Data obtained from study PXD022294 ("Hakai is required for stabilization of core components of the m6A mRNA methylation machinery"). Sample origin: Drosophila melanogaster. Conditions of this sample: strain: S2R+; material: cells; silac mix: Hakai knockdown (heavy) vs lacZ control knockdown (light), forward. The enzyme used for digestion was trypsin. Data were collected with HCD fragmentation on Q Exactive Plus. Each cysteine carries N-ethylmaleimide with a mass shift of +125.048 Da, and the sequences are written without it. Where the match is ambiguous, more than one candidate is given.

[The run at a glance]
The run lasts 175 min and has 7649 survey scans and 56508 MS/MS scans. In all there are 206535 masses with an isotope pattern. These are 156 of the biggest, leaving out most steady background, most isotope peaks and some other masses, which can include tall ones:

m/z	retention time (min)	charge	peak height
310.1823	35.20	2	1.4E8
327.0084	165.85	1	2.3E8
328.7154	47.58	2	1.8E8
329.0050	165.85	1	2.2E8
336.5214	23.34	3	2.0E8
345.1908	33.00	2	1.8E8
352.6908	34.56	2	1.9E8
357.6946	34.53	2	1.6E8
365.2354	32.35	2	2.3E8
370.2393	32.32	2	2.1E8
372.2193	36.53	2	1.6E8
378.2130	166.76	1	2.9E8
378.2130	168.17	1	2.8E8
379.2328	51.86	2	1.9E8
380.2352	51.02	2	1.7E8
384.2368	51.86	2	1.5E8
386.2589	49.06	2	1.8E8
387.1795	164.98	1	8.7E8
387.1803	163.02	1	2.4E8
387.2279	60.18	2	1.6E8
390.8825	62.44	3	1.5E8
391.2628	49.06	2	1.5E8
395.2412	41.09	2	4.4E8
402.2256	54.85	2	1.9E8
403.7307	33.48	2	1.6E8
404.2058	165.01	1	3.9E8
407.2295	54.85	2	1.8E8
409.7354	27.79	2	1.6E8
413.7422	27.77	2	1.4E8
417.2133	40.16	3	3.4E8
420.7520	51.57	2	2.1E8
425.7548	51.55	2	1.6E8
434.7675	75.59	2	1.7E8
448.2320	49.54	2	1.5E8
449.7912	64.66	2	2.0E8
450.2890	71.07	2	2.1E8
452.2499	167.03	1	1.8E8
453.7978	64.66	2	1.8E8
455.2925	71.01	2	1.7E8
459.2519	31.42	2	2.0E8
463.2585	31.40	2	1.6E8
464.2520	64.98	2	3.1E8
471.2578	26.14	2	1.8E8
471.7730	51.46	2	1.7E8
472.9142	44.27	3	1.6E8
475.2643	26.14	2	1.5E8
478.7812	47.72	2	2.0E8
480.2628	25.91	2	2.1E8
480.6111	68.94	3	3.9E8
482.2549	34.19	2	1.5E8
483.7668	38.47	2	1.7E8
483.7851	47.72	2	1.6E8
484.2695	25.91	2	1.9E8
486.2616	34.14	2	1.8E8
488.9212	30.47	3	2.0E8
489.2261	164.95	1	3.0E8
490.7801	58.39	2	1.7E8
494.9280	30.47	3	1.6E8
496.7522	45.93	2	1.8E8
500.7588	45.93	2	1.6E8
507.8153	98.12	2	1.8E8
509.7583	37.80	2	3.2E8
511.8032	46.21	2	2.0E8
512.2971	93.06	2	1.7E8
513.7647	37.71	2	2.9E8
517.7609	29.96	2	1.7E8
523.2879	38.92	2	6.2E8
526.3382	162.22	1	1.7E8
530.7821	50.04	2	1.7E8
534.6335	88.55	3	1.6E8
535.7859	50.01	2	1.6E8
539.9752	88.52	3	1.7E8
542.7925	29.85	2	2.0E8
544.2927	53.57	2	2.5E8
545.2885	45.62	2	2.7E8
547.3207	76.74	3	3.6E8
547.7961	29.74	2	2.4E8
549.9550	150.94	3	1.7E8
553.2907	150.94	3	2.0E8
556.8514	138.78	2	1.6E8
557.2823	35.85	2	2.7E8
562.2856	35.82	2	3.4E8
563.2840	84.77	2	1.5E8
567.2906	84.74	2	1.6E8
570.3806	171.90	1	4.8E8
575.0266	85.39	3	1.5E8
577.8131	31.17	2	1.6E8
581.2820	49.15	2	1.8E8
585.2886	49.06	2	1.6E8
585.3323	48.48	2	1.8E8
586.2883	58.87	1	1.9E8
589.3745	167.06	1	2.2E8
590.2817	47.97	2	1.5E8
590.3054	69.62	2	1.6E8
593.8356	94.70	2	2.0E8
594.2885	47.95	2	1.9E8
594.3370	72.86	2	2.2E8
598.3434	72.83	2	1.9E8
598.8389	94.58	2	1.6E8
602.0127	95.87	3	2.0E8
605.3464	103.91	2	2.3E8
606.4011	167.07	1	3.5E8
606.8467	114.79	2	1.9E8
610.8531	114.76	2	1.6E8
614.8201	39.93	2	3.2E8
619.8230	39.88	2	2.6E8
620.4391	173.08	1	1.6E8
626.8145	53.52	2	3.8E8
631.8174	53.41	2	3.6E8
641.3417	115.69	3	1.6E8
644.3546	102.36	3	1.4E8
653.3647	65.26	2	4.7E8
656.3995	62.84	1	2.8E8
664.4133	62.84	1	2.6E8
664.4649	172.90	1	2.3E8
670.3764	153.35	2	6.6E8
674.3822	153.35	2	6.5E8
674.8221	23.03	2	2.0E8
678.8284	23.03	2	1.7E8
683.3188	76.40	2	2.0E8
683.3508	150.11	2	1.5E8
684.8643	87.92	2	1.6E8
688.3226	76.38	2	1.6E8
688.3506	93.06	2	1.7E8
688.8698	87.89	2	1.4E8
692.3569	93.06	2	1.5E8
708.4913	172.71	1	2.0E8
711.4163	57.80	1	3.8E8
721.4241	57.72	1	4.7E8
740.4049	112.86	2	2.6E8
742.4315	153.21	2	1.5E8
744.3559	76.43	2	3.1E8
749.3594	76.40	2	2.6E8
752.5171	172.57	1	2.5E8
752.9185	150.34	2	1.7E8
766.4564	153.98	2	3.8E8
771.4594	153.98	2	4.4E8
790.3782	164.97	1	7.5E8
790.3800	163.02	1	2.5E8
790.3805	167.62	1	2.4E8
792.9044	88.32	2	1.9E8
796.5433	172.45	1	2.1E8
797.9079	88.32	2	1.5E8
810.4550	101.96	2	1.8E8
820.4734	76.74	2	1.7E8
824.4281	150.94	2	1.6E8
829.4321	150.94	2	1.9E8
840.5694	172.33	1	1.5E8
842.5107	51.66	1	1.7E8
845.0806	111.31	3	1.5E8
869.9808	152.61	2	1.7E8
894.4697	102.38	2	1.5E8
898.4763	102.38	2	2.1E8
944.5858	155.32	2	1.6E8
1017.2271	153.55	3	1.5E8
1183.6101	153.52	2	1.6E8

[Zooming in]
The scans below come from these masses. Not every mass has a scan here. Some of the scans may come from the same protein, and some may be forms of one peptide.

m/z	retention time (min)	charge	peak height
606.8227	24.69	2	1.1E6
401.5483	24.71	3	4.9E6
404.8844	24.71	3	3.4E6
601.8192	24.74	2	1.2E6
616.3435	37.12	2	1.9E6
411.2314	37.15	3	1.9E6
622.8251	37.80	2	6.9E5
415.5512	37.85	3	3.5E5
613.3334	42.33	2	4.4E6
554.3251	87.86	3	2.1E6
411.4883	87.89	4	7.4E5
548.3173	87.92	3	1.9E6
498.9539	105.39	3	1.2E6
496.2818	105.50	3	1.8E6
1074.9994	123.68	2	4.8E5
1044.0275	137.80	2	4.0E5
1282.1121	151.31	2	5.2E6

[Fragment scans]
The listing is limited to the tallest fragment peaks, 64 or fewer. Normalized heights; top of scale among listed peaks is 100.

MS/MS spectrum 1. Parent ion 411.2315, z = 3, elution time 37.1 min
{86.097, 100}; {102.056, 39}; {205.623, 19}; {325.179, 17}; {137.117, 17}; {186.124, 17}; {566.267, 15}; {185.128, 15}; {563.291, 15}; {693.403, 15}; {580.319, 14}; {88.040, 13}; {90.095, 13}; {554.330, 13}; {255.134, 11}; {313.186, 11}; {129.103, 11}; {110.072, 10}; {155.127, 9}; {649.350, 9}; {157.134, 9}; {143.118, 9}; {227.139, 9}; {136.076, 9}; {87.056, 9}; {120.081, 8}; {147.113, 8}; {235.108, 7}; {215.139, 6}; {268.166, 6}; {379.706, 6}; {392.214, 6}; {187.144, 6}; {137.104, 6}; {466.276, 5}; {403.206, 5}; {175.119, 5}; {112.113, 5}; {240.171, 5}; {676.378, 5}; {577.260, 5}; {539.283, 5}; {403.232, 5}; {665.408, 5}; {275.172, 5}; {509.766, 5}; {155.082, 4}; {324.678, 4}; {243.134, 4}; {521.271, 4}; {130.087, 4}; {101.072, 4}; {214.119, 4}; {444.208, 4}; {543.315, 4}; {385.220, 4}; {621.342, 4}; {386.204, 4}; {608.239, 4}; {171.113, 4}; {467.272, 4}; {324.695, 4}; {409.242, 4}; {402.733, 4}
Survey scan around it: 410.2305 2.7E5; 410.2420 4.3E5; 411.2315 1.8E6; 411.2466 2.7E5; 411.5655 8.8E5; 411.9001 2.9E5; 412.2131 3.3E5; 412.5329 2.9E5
Proposed sequence: K[Label:13C(6)15N(2)]ITDNLEPGAR[Label:13C(6)15N(4)]
Match confidence: 99%
Peaks accounted for:
86.097	immonium L/I
87.056	immonium N
88.040	immonium D
102.056	immonium E
185.128	y(1)
205.623	y(4)++
313.186	y(3)
444.208	internal ITDN
466.276	b(4)
521.271	y(5)-H2O
539.283	y(5)
563.291	b(5)-NH3
580.319	b(5)
665.408	a(6)
676.378	b(6)-NH3
693.403	b(6)

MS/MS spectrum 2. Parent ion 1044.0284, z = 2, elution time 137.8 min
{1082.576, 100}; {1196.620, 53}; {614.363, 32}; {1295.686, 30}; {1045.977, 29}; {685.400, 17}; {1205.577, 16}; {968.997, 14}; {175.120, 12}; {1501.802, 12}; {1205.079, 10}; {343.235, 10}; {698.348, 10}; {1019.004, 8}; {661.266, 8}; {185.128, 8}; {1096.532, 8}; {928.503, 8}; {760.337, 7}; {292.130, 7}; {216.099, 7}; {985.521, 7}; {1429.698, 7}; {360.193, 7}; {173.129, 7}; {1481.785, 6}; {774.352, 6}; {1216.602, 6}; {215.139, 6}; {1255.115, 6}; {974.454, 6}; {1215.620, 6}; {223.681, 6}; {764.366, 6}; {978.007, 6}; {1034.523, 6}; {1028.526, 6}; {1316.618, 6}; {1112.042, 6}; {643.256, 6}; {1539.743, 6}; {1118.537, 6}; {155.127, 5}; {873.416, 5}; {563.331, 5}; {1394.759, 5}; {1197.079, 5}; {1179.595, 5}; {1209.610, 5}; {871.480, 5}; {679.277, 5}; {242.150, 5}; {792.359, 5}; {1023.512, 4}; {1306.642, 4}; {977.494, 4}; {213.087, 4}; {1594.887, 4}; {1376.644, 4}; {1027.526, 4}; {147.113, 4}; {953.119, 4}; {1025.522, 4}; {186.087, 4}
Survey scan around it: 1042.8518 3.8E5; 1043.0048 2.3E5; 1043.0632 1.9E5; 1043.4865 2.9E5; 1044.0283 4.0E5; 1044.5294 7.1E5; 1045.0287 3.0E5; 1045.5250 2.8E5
Proposed sequence: ITYCSVVNPGGWAPASALR
Match confidence: 99%
Peaks accounted for:
175.120	y(1)
185.128	internal AL
215.139	b(2)
360.193	b(3)-H2O
614.363	y(6)
685.400	y(7)
764.366	a(6)
774.352	b(6)-H2O
792.359	b(6)
871.480	y(8)
873.416	b(7)-H2O
928.503	y(9)
985.521	y(10)
1082.576	y(11)
1179.595	y(12)-NH3
1196.620	y(12)
1295.686	y(13)
1394.759	y(14)
1481.785	y(15)

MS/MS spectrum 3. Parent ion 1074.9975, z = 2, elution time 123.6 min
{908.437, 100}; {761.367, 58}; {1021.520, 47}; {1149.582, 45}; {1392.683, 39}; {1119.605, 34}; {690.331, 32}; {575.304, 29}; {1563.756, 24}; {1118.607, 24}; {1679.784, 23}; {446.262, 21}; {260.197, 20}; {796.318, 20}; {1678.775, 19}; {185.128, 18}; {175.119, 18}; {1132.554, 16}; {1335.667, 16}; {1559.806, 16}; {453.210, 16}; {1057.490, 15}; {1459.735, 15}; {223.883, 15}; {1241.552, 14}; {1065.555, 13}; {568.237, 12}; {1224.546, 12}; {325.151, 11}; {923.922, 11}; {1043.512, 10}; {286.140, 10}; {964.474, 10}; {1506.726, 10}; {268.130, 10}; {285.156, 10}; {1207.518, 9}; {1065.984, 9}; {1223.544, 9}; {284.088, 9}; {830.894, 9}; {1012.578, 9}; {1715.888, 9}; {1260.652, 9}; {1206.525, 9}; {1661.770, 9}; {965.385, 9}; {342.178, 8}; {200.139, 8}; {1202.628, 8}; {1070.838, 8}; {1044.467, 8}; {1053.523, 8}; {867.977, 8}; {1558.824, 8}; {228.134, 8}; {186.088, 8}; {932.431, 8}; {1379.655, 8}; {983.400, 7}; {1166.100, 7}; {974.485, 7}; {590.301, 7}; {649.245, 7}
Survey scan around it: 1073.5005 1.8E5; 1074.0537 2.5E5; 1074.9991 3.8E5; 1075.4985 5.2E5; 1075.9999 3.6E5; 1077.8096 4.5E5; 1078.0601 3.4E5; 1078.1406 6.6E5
Proposed sequence: EGVGQDGNGWQIFADEGEIK
Match confidence: 99%
Peaks accounted for:
186.088	internal GQ
260.197	y(2)
268.130	b(3)-H2O
285.156	internal VGQ
286.140	b(3)
325.151	b(4)-H2O
342.178	internal GVGQ
446.262	y(4)
453.210	b(5)-H2O
568.237	b(6)-H2O
575.304	y(5)
690.331	y(6)
761.367	y(7)
796.318	b(9)-H2O
908.437	y(8)
923.922	y(17)-NH3++
932.431	y(17)++
1021.520	y(9)
1065.984	prec-H2O++
1132.554	y(10)-NH3
1149.582	y(10)
1223.544	b(12)-H2O
1224.546	b(12)-H2O isotope
1241.552	b(12)
1335.667	y(11)
1392.683	y(12)
1506.726	y(13)
1563.756	y(14)
1678.775	y(15)
1679.784	y(15) isotope

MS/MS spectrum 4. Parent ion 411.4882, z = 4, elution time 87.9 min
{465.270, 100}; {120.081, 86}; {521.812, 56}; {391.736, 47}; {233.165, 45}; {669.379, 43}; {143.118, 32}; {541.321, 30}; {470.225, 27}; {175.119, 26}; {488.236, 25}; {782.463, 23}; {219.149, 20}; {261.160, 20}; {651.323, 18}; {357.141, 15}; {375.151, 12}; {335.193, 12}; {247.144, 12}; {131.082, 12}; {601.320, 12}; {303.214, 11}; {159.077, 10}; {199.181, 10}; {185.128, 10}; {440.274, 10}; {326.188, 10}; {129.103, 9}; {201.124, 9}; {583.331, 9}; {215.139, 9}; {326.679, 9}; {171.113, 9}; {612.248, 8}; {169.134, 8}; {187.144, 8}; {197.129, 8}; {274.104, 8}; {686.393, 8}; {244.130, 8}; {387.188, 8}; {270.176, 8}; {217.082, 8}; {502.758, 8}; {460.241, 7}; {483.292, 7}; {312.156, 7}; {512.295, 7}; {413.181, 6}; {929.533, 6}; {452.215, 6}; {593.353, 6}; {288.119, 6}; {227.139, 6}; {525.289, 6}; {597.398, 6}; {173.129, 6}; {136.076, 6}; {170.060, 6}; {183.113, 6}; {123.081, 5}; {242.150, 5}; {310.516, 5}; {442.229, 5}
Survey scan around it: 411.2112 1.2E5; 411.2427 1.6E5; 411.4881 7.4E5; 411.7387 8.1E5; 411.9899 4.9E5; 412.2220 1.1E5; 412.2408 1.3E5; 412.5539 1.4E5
Proposed sequence: ISADTLLFLQTHKR
Match confidence: 99%
Peaks accounted for:
120.081	immonium F
131.082	internal SA-CO
159.077	internal SA
173.129	a(2)
175.119	y(1)
183.113	b(2)-H2O
187.144	internal TL-CO
197.129	internal TL-H2O
201.124	b(2)
215.139	internal TL
217.082	internal DT
233.165	internal LF-CO
242.150	internal LQ
261.160	internal LF
274.104	internal SAD
288.119	internal ADT
303.214	y(2)
310.516	y(7)+++
326.188	y(5)-H2O++
326.679	y(5)-NH3++
335.193	y(5)++
375.151	internal SADT
387.188	b(4)
391.736	y(6)++
440.274	y(3)
460.241	a(5)
465.270	y(7)++
470.225	b(5)-H2O
488.236	b(5)
521.812	y(8)++
541.321	y(4)
601.320	b(6)
669.379	y(5)
686.393	y(11)++
782.463	y(6)
929.533	y(7)

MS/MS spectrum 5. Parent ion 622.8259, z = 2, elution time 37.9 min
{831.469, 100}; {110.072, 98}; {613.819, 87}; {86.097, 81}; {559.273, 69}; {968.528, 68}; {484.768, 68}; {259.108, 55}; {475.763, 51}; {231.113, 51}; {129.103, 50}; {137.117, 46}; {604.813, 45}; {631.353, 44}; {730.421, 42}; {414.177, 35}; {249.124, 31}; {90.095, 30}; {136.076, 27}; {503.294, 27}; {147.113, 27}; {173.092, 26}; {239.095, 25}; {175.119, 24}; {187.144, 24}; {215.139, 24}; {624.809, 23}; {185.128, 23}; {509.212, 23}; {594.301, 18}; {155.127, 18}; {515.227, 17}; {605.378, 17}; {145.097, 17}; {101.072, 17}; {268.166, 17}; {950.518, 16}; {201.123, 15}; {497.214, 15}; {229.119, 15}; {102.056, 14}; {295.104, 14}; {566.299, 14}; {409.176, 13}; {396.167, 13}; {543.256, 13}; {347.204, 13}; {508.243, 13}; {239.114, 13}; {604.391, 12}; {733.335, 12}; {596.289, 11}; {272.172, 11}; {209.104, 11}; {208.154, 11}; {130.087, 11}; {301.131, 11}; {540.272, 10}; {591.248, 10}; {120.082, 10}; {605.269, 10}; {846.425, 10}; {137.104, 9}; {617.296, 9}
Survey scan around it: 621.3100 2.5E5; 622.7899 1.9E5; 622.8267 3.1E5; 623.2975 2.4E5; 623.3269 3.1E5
Proposed sequence: [Acetyl]-AYHTVQGVTAR
Match confidence: 85%
Next best: something else, probability 15%
Peaks accounted for:
101.072	immonium Q
110.072	immonium H
136.076	immonium Y
145.097	internal TA-CO
173.092	internal TA
175.119	y(1)
201.123	internal TV
239.114	internal HT
249.124	a(2)
259.108	b(2)-H2O
301.131	internal YH
347.204	y(3)
396.167	b(3)-H2O
414.177	b(3)
475.763	y(9)-H2O++
484.768	y(9)++
497.214	b(4)-H2O
503.294	y(5)
515.227	b(4)
566.299	y(10)++
596.289	b(5)-H2O
613.819	prec-H2O++
631.353	y(6)
730.421	y(7)
831.469	y(8)
950.518	y(9)-H2O
968.528	y(9)

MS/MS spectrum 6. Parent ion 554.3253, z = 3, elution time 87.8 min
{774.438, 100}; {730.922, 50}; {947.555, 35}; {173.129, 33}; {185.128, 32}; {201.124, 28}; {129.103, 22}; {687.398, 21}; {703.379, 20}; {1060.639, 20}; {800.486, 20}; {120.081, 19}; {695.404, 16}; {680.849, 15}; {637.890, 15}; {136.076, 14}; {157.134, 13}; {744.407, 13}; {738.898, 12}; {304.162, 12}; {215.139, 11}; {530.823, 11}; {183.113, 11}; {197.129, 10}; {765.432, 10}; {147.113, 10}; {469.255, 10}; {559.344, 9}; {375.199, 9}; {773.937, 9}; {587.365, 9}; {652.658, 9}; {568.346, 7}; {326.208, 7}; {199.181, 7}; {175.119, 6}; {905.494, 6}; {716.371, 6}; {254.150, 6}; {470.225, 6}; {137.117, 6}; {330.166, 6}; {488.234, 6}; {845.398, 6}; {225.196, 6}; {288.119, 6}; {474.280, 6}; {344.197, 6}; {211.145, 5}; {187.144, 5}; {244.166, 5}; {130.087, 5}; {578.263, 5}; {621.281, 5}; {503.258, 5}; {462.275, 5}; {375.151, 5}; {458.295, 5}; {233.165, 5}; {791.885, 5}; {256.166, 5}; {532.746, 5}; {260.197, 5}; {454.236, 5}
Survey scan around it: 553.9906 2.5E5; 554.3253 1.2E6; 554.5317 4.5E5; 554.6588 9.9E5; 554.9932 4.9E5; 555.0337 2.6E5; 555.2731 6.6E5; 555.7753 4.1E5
Compared with scan 4, this peptide measures about 18.03 Da heavier. Shared peaks include scan 4's b(2) and b(5). Shifted by that mass: scan 4's y(3) to 458.295, y(4) to 559.344, y(5) to 687.398, y(6) to 800.486, y(7) to 947.555.
Proposed sequence: ISADTLLFLQTHK[Label:13C(6)15N(2)]R[Label:13C(6)15N(4)]
Match confidence: 99%
Peaks accounted for:
120.081	immonium F
173.129	a(2)
183.113	b(2)-H2O
185.128	y(1)
187.144	internal TL-CO
197.129	internal TL-H2O
201.124	b(2)
215.139	internal TL
244.166	a(3)
254.150	b(3)-H2O
288.119	internal ADT
330.166	internal DTL
375.151	internal SADT
458.295	y(3)
470.225	b(5)-H2O
474.280	y(7)++
488.234	b(5)
530.823	y(8)++
559.344	y(4)
587.365	y(9)++
637.890	y(10)++
687.398	y(5)
695.404	y(11)++
730.922	y(12)++
765.432	y(13)-H2O++
774.438	y(13)++
800.486	y(6)
947.555	y(7)
1060.639	y(8)

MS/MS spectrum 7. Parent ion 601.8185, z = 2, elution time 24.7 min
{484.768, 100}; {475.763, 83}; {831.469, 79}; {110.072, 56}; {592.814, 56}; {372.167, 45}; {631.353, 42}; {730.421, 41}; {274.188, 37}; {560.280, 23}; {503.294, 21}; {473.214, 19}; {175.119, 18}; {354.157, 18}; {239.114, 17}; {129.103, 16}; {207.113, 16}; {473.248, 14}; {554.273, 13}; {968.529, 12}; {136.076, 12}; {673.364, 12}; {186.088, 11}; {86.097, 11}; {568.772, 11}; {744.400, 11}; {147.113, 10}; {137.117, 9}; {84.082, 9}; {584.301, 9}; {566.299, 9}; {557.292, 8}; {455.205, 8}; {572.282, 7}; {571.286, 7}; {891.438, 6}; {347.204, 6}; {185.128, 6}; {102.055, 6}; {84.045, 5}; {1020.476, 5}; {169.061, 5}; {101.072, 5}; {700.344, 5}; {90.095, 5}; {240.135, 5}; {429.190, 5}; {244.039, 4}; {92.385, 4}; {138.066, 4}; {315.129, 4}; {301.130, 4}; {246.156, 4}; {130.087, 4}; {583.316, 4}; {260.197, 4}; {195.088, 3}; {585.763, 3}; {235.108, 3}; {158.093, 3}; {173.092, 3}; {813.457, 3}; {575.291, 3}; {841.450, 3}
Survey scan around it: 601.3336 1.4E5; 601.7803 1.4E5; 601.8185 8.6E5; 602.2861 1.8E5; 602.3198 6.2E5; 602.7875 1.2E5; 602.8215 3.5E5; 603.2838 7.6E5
Compared with scan 5, this peptide measures about 42.01 Da lighter. Shared peaks include scan 5's y(3), y(5), y(6), y(7), y(8), y(9), y(9)++ and y(10)++. Moved by the same mass: that scan's b(3) to 372.167, b(4) to 473.214.
Proposed sequence: AYHTVQGVTAR
Match confidence: 99%
Peaks accounted for:
84.045	immonium Q-NH3
101.072	immonium Q
110.072	immonium H
136.076	immonium Y
158.093	y(1)-NH3
173.092	internal TA
175.119	y(1)
186.088	internal QG
207.113	a(2)
235.108	b(2)
239.114	internal HT
246.156	y(2)
301.130	internal YH
347.204	y(3)
354.157	b(3)-H2O
372.167	b(3)
455.205	b(4)-H2O
473.214	b(4)
475.763	y(9)-H2O++
484.768	y(9)++
503.294	y(5)
554.273	b(5)-H2O
557.292	y(10)-H2O++
566.299	y(10)++
572.282	b(5)
592.814	prec-H2O++
631.353	y(6)
700.344	b(6)
730.421	y(7)
813.457	y(8)-H2O
831.469	y(8)
968.529	y(9)

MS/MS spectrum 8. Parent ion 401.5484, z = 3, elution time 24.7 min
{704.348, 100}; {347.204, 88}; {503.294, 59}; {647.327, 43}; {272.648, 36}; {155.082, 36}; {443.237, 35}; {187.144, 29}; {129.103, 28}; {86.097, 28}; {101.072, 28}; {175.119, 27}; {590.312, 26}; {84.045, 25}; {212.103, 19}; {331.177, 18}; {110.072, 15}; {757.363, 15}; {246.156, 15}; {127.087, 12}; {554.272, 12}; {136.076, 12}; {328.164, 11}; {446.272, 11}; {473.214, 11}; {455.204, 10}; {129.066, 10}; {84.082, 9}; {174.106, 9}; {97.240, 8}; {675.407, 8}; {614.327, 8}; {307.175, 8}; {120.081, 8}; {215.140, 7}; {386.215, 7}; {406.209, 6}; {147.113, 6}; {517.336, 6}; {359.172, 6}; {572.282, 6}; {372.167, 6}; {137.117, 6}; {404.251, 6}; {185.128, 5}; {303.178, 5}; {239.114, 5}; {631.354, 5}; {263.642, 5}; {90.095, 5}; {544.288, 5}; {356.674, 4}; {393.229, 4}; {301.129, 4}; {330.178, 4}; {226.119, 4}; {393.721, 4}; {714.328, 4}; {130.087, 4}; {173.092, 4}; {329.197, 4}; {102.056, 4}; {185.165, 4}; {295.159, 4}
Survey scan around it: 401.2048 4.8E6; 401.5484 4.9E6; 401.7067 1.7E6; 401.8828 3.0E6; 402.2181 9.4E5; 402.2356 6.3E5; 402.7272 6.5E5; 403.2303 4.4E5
Same neutral mass as scan 7, at another charge and at about the same time. Shared peaks include scan 7's b(3), b(4), b(5), y(1), y(2), y(3), y(5) and y(6).
Proposed sequence: AYHTVQGVTAR
Match confidence: 99%
Peaks accounted for:
84.045	immonium Q-NH3
101.072	immonium Q
110.072	immonium H
136.076	immonium Y
174.106	y(3)++
175.119	y(1)
246.156	y(2)
307.175	y(6)-H2O++
329.197	y(3)-H2O
330.178	y(3)-NH3
347.204	y(3)
372.167	b(3)
446.272	y(4)
455.204	b(4)-H2O
473.214	b(4)
503.294	y(5)
544.288	a(5)
554.272	b(5)-H2O
572.282	b(5)
614.327	y(6)-NH3
631.354	y(6)
757.363	b(7)

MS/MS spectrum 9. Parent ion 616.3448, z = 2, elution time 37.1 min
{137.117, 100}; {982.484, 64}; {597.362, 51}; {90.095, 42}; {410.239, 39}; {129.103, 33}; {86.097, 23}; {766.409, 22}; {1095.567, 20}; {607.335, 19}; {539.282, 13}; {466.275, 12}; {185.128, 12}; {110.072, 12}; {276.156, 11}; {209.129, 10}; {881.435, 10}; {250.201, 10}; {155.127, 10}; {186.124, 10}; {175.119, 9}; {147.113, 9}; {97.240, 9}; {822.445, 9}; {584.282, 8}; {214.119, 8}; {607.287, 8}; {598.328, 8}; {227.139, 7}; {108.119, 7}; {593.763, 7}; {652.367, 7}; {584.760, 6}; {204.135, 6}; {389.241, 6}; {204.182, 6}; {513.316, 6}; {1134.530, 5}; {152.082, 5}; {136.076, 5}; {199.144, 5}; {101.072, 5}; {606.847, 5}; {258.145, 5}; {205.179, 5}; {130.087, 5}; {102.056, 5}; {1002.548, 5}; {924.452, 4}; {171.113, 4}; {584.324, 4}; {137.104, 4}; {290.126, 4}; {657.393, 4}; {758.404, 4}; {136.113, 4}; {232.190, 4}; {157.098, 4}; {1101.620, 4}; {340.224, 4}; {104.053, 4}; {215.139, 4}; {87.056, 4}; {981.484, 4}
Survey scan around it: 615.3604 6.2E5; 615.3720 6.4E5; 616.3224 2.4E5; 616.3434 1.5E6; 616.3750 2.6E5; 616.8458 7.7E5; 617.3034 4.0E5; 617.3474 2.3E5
Same neutral mass as scan 1, at another charge and at about the same time. Shared peaks include scan 1's b(4), y(1) and y(5).
Proposed sequence: K[Label:13C(6)15N(2)]ITDNLEPGAR[Label:13C(6)15N(4)]
Match confidence: 99%
Peaks accounted for:
86.097	immonium L/I
87.056	immonium N
102.056	immonium E
185.128	y(1)
232.190	b(2)-H2O
250.201	b(2)
410.239	y(4)
466.275	b(4)
539.282	y(5)
607.335	prec-H2O++
652.367	y(6)
766.409	y(7)
822.445	b(7)
881.435	y(8)
982.484	y(9)
1095.567	y(10)

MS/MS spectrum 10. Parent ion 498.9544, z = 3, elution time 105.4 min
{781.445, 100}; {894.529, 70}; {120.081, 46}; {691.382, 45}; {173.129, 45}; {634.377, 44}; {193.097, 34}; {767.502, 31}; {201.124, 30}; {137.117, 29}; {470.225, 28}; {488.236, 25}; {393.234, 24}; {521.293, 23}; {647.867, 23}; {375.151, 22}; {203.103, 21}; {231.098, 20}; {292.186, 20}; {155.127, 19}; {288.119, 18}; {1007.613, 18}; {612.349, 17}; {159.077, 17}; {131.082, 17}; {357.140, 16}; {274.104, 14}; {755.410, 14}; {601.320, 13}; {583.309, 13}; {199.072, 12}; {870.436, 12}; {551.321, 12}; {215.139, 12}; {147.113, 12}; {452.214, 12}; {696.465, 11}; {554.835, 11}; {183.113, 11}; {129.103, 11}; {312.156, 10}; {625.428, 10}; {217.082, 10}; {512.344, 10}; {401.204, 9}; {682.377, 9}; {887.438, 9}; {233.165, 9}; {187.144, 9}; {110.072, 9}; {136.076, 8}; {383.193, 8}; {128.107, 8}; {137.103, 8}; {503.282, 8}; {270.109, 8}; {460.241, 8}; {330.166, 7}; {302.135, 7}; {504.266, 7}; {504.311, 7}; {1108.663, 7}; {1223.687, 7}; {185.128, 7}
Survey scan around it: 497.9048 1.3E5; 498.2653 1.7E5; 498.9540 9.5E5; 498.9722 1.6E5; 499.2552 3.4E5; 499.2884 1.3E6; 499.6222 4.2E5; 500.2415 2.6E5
Compared with scan 4, this peptide measures about 148.08 Da lighter. Shared peaks include scan 4's b(2), b(5) and b(6). Moved by the same mass: scan 4's y(2) to 155.127 (y(1) here), y(3) to 292.186 (y(2) here), y(4) to 393.234 (y(3) here), y(5) to 521.293 (y(4) here), y(6) to 634.377 (y(5) here).
Proposed sequence: ISADTLLFLQTHK[Label:13C(6)15N(2)]
Match confidence: 99%
Peaks accounted for:
110.072	immonium H
120.081	immonium F
131.082	internal SA-CO
137.117	y(1)-H2O
155.127	y(1)
159.077	internal SA
173.129	a(2)
183.113	b(2)-H2O
187.144	internal TL-CO
199.072	internal DT-H2O
201.124	b(2)
215.139	internal TL
217.082	internal DT
270.109	internal ADT-H2O
274.104	internal SAD
288.119	internal ADT
292.186	y(2)
312.156	internal DTL-H2O
330.166	internal DTL
375.151	internal SADT
393.234	y(3)
401.204	internal ADTL
460.241	a(5)
470.225	b(5)-H2O
488.236	b(5)
503.282	y(4)-H2O
504.266	y(4)-NH3
504.311	y(8)++
521.293	y(4)
554.835	y(9)++
583.309	b(6)-H2O
601.320	b(6)
612.349	y(10)++
634.377	y(5)
647.867	y(11)++
682.377	y(12)-H2O++
691.382	y(12)++
781.445	y(6)
894.529	y(7)
1007.613	y(8)
1108.663	y(9)
1223.687	y(10)

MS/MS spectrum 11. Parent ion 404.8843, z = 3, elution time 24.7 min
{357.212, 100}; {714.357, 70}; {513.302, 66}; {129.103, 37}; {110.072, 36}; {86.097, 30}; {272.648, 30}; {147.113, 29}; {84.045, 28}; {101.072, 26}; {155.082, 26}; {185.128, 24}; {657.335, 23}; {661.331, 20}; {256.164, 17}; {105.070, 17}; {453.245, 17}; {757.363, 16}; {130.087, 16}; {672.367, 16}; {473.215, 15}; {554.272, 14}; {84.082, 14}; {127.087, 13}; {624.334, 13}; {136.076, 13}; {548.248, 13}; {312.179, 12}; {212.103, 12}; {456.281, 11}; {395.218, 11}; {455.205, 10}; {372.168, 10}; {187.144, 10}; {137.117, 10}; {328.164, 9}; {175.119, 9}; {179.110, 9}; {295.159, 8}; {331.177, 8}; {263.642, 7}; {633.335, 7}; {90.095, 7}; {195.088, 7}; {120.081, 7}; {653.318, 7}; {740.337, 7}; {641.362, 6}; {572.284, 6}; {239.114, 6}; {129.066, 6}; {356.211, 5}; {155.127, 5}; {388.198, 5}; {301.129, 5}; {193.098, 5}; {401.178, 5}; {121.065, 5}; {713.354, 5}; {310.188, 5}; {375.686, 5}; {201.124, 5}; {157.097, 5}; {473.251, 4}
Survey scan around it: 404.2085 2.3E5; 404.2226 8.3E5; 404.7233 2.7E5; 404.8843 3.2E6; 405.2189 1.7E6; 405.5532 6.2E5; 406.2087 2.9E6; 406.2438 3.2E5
Compared with scan 8, the neutral mass is about 10.01 Da heavier. The peaks in common include scan 8's b(3), b(4), b(5) and b(7). Moved by the same mass, divided by the ion's charge: that scan's y(1) to 185.128, y(2) to 256.164, y(3) to 357.212, y(3)++ to 179.110, y(4) to 456.281.
Proposed sequence: AYHTVQGVTAR[Label:13C(6)15N(4)]
Match confidence: 99%
Peaks accounted for:
84.045	immonium Q-NH3
101.072	immonium Q
110.072	immonium H
136.076	immonium Y
179.110	y(3)++
185.128	y(1)
256.164	y(2)
312.179	y(6)-H2O++
357.212	y(3)
372.168	b(3)
455.205	b(4)-H2O
456.281	y(4)
473.215	b(4)
513.302	y(5)
554.272	b(5)-H2O
572.284	b(5)
624.334	y(6)-NH3
641.362	y(6)
740.337	b(7)-NH3
757.363	b(7)

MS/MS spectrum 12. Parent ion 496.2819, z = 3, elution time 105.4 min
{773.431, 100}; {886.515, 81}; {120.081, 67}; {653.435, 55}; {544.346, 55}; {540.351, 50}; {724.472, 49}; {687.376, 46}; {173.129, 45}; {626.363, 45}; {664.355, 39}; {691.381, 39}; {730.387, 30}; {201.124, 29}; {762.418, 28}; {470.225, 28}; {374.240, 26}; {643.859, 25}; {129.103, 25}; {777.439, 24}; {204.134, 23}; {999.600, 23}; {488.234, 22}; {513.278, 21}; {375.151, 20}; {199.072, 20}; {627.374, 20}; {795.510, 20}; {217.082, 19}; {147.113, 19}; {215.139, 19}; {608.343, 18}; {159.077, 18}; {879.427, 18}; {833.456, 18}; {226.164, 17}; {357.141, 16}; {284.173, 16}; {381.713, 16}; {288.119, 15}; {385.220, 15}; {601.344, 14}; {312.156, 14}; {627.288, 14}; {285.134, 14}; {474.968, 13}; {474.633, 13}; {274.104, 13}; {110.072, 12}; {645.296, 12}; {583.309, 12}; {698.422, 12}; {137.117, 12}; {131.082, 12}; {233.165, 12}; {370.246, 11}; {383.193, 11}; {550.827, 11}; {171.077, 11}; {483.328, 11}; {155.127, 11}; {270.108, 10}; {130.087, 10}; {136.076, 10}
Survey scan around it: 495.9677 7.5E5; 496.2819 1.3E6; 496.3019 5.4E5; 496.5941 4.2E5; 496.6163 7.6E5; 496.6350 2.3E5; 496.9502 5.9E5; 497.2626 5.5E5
Compared with scan 10, the neutral mass is about 8.02 Da lighter. The peaks in common include scan 10's b(2) and b(5). Shifted by that mass: scan 10's y(1) to 147.113, y(2) to 284.173, y(3) to 385.220, y(4) to 513.278, y(5) to 626.363.
Proposed sequence: ISADTLLFLQTHK
Match confidence: 99%
Peaks accounted for:
110.072	immonium H
120.081	immonium F
129.103	y(1)-H2O
130.087	y(1)-NH3
131.082	internal SA-CO
147.113	y(1)
159.077	internal SA
173.129	a(2)
199.072	internal DT-H2O
201.124	b(2)
215.139	internal TL
217.082	internal DT
270.108	internal ADT-H2O
274.104	internal SAD
284.173	y(2)
288.119	internal ADT
375.151	internal SADT
385.220	y(3)
470.225	b(5)-H2O
488.234	b(5)
513.278	y(4)
550.827	y(9)++
583.309	b(6)-H2O
608.343	y(10)++
626.363	y(5)
643.859	y(11)++
687.376	y(12)++
773.431	y(6)
886.515	y(7)
999.600	y(8)

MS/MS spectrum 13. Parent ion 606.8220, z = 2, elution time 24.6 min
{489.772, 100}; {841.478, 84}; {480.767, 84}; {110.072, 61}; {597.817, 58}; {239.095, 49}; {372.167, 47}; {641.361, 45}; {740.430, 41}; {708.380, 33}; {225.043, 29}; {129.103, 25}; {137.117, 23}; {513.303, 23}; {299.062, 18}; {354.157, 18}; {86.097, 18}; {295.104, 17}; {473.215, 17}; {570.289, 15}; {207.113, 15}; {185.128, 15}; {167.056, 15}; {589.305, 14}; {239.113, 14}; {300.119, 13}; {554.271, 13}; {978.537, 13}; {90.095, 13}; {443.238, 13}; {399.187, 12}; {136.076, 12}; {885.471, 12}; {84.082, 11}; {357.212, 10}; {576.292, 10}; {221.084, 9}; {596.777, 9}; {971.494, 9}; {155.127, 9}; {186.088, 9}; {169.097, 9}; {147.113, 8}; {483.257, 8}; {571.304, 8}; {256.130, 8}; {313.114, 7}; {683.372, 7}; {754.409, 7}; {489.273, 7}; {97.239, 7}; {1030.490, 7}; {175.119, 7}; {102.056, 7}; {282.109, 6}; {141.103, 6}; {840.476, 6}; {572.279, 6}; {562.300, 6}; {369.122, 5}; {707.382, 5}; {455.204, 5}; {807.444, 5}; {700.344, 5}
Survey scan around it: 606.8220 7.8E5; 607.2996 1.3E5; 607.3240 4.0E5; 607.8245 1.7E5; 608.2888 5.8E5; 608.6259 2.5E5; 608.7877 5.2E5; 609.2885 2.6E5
Same neutral mass as scan 11, in a different charge state and at about the same time. Shared peaks include that scan's b(3), b(4), b(5), y(1), y(3), y(5) and y(6).
Proposed sequence: AYHTVQGVTAR[Label:13C(6)15N(4)]
Match confidence: 99%
Peaks accounted for:
110.072	immonium H
136.076	immonium Y
185.128	y(1)
186.088	internal QG
207.113	a(2)
239.113	internal HT
354.157	b(3)-H2O
357.212	y(3)
372.167	b(3)
455.204	b(4)-H2O
473.215	b(4)
480.767	y(9)-H2O++
489.772	y(9)++
513.303	y(5)
554.271	b(5)-H2O
562.300	y(10)-H2O++
571.304	y(10)++
572.279	b(5)
597.817	prec-H2O++
641.361	y(6)
700.344	b(6)
740.430	y(7)
841.478	y(8)
978.537	y(9)

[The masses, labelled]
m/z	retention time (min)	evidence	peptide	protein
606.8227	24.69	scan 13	AYHTVQGVTAR[Label:13C(6)15N(4)]	cert
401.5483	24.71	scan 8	AYHTVQGVTAR	cert
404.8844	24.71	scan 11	AYHTVQGVTAR[Label:13C(6)15N(4)]	cert
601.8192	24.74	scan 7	AYHTVQGVTAR	cert
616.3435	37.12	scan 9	K[Label:13C(6)15N(2)]ITDNLEPGAR[Label:13C(6)15N(4)]	cert
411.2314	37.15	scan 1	K[Label:13C(6)15N(2)]ITDNLEPGAR[Label:13C(6)15N(4)]	cert
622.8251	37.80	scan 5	[Acetyl]-AYHTVQGVTAR	cert
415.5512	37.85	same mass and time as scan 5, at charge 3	[Acetyl]-AYHTVQGVTAR	cert
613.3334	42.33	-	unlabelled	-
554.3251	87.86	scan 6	ISADTLLFLQTHK[Label:13C(6)15N(2)]R[Label:13C(6)15N(4)]	cert
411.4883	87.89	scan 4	ISADTLLFLQTHKR	cert
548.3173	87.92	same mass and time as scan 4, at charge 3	ISADTLLFLQTHKR	cert
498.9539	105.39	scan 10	ISADTLLFLQTHK[Label:13C(6)15N(2)]	cert
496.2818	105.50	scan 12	ISADTLLFLQTHK	cert
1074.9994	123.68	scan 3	EGVGQDGNGWQIFADEGEIK	cert
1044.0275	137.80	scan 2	ITYCSVVNPGGWAPASALR	cert
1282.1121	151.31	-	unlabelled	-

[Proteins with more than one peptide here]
- Scans 1, 2, 3, 4, 5, 6, 7, 8, 9, 10, 11, 12 and 13: 6 peptides of Ceramide transfer protein (cert, Q9Y128). These scans cover residues 383-402, 420-430, 458-471, 488-498 and 554-572 of its 601 residues.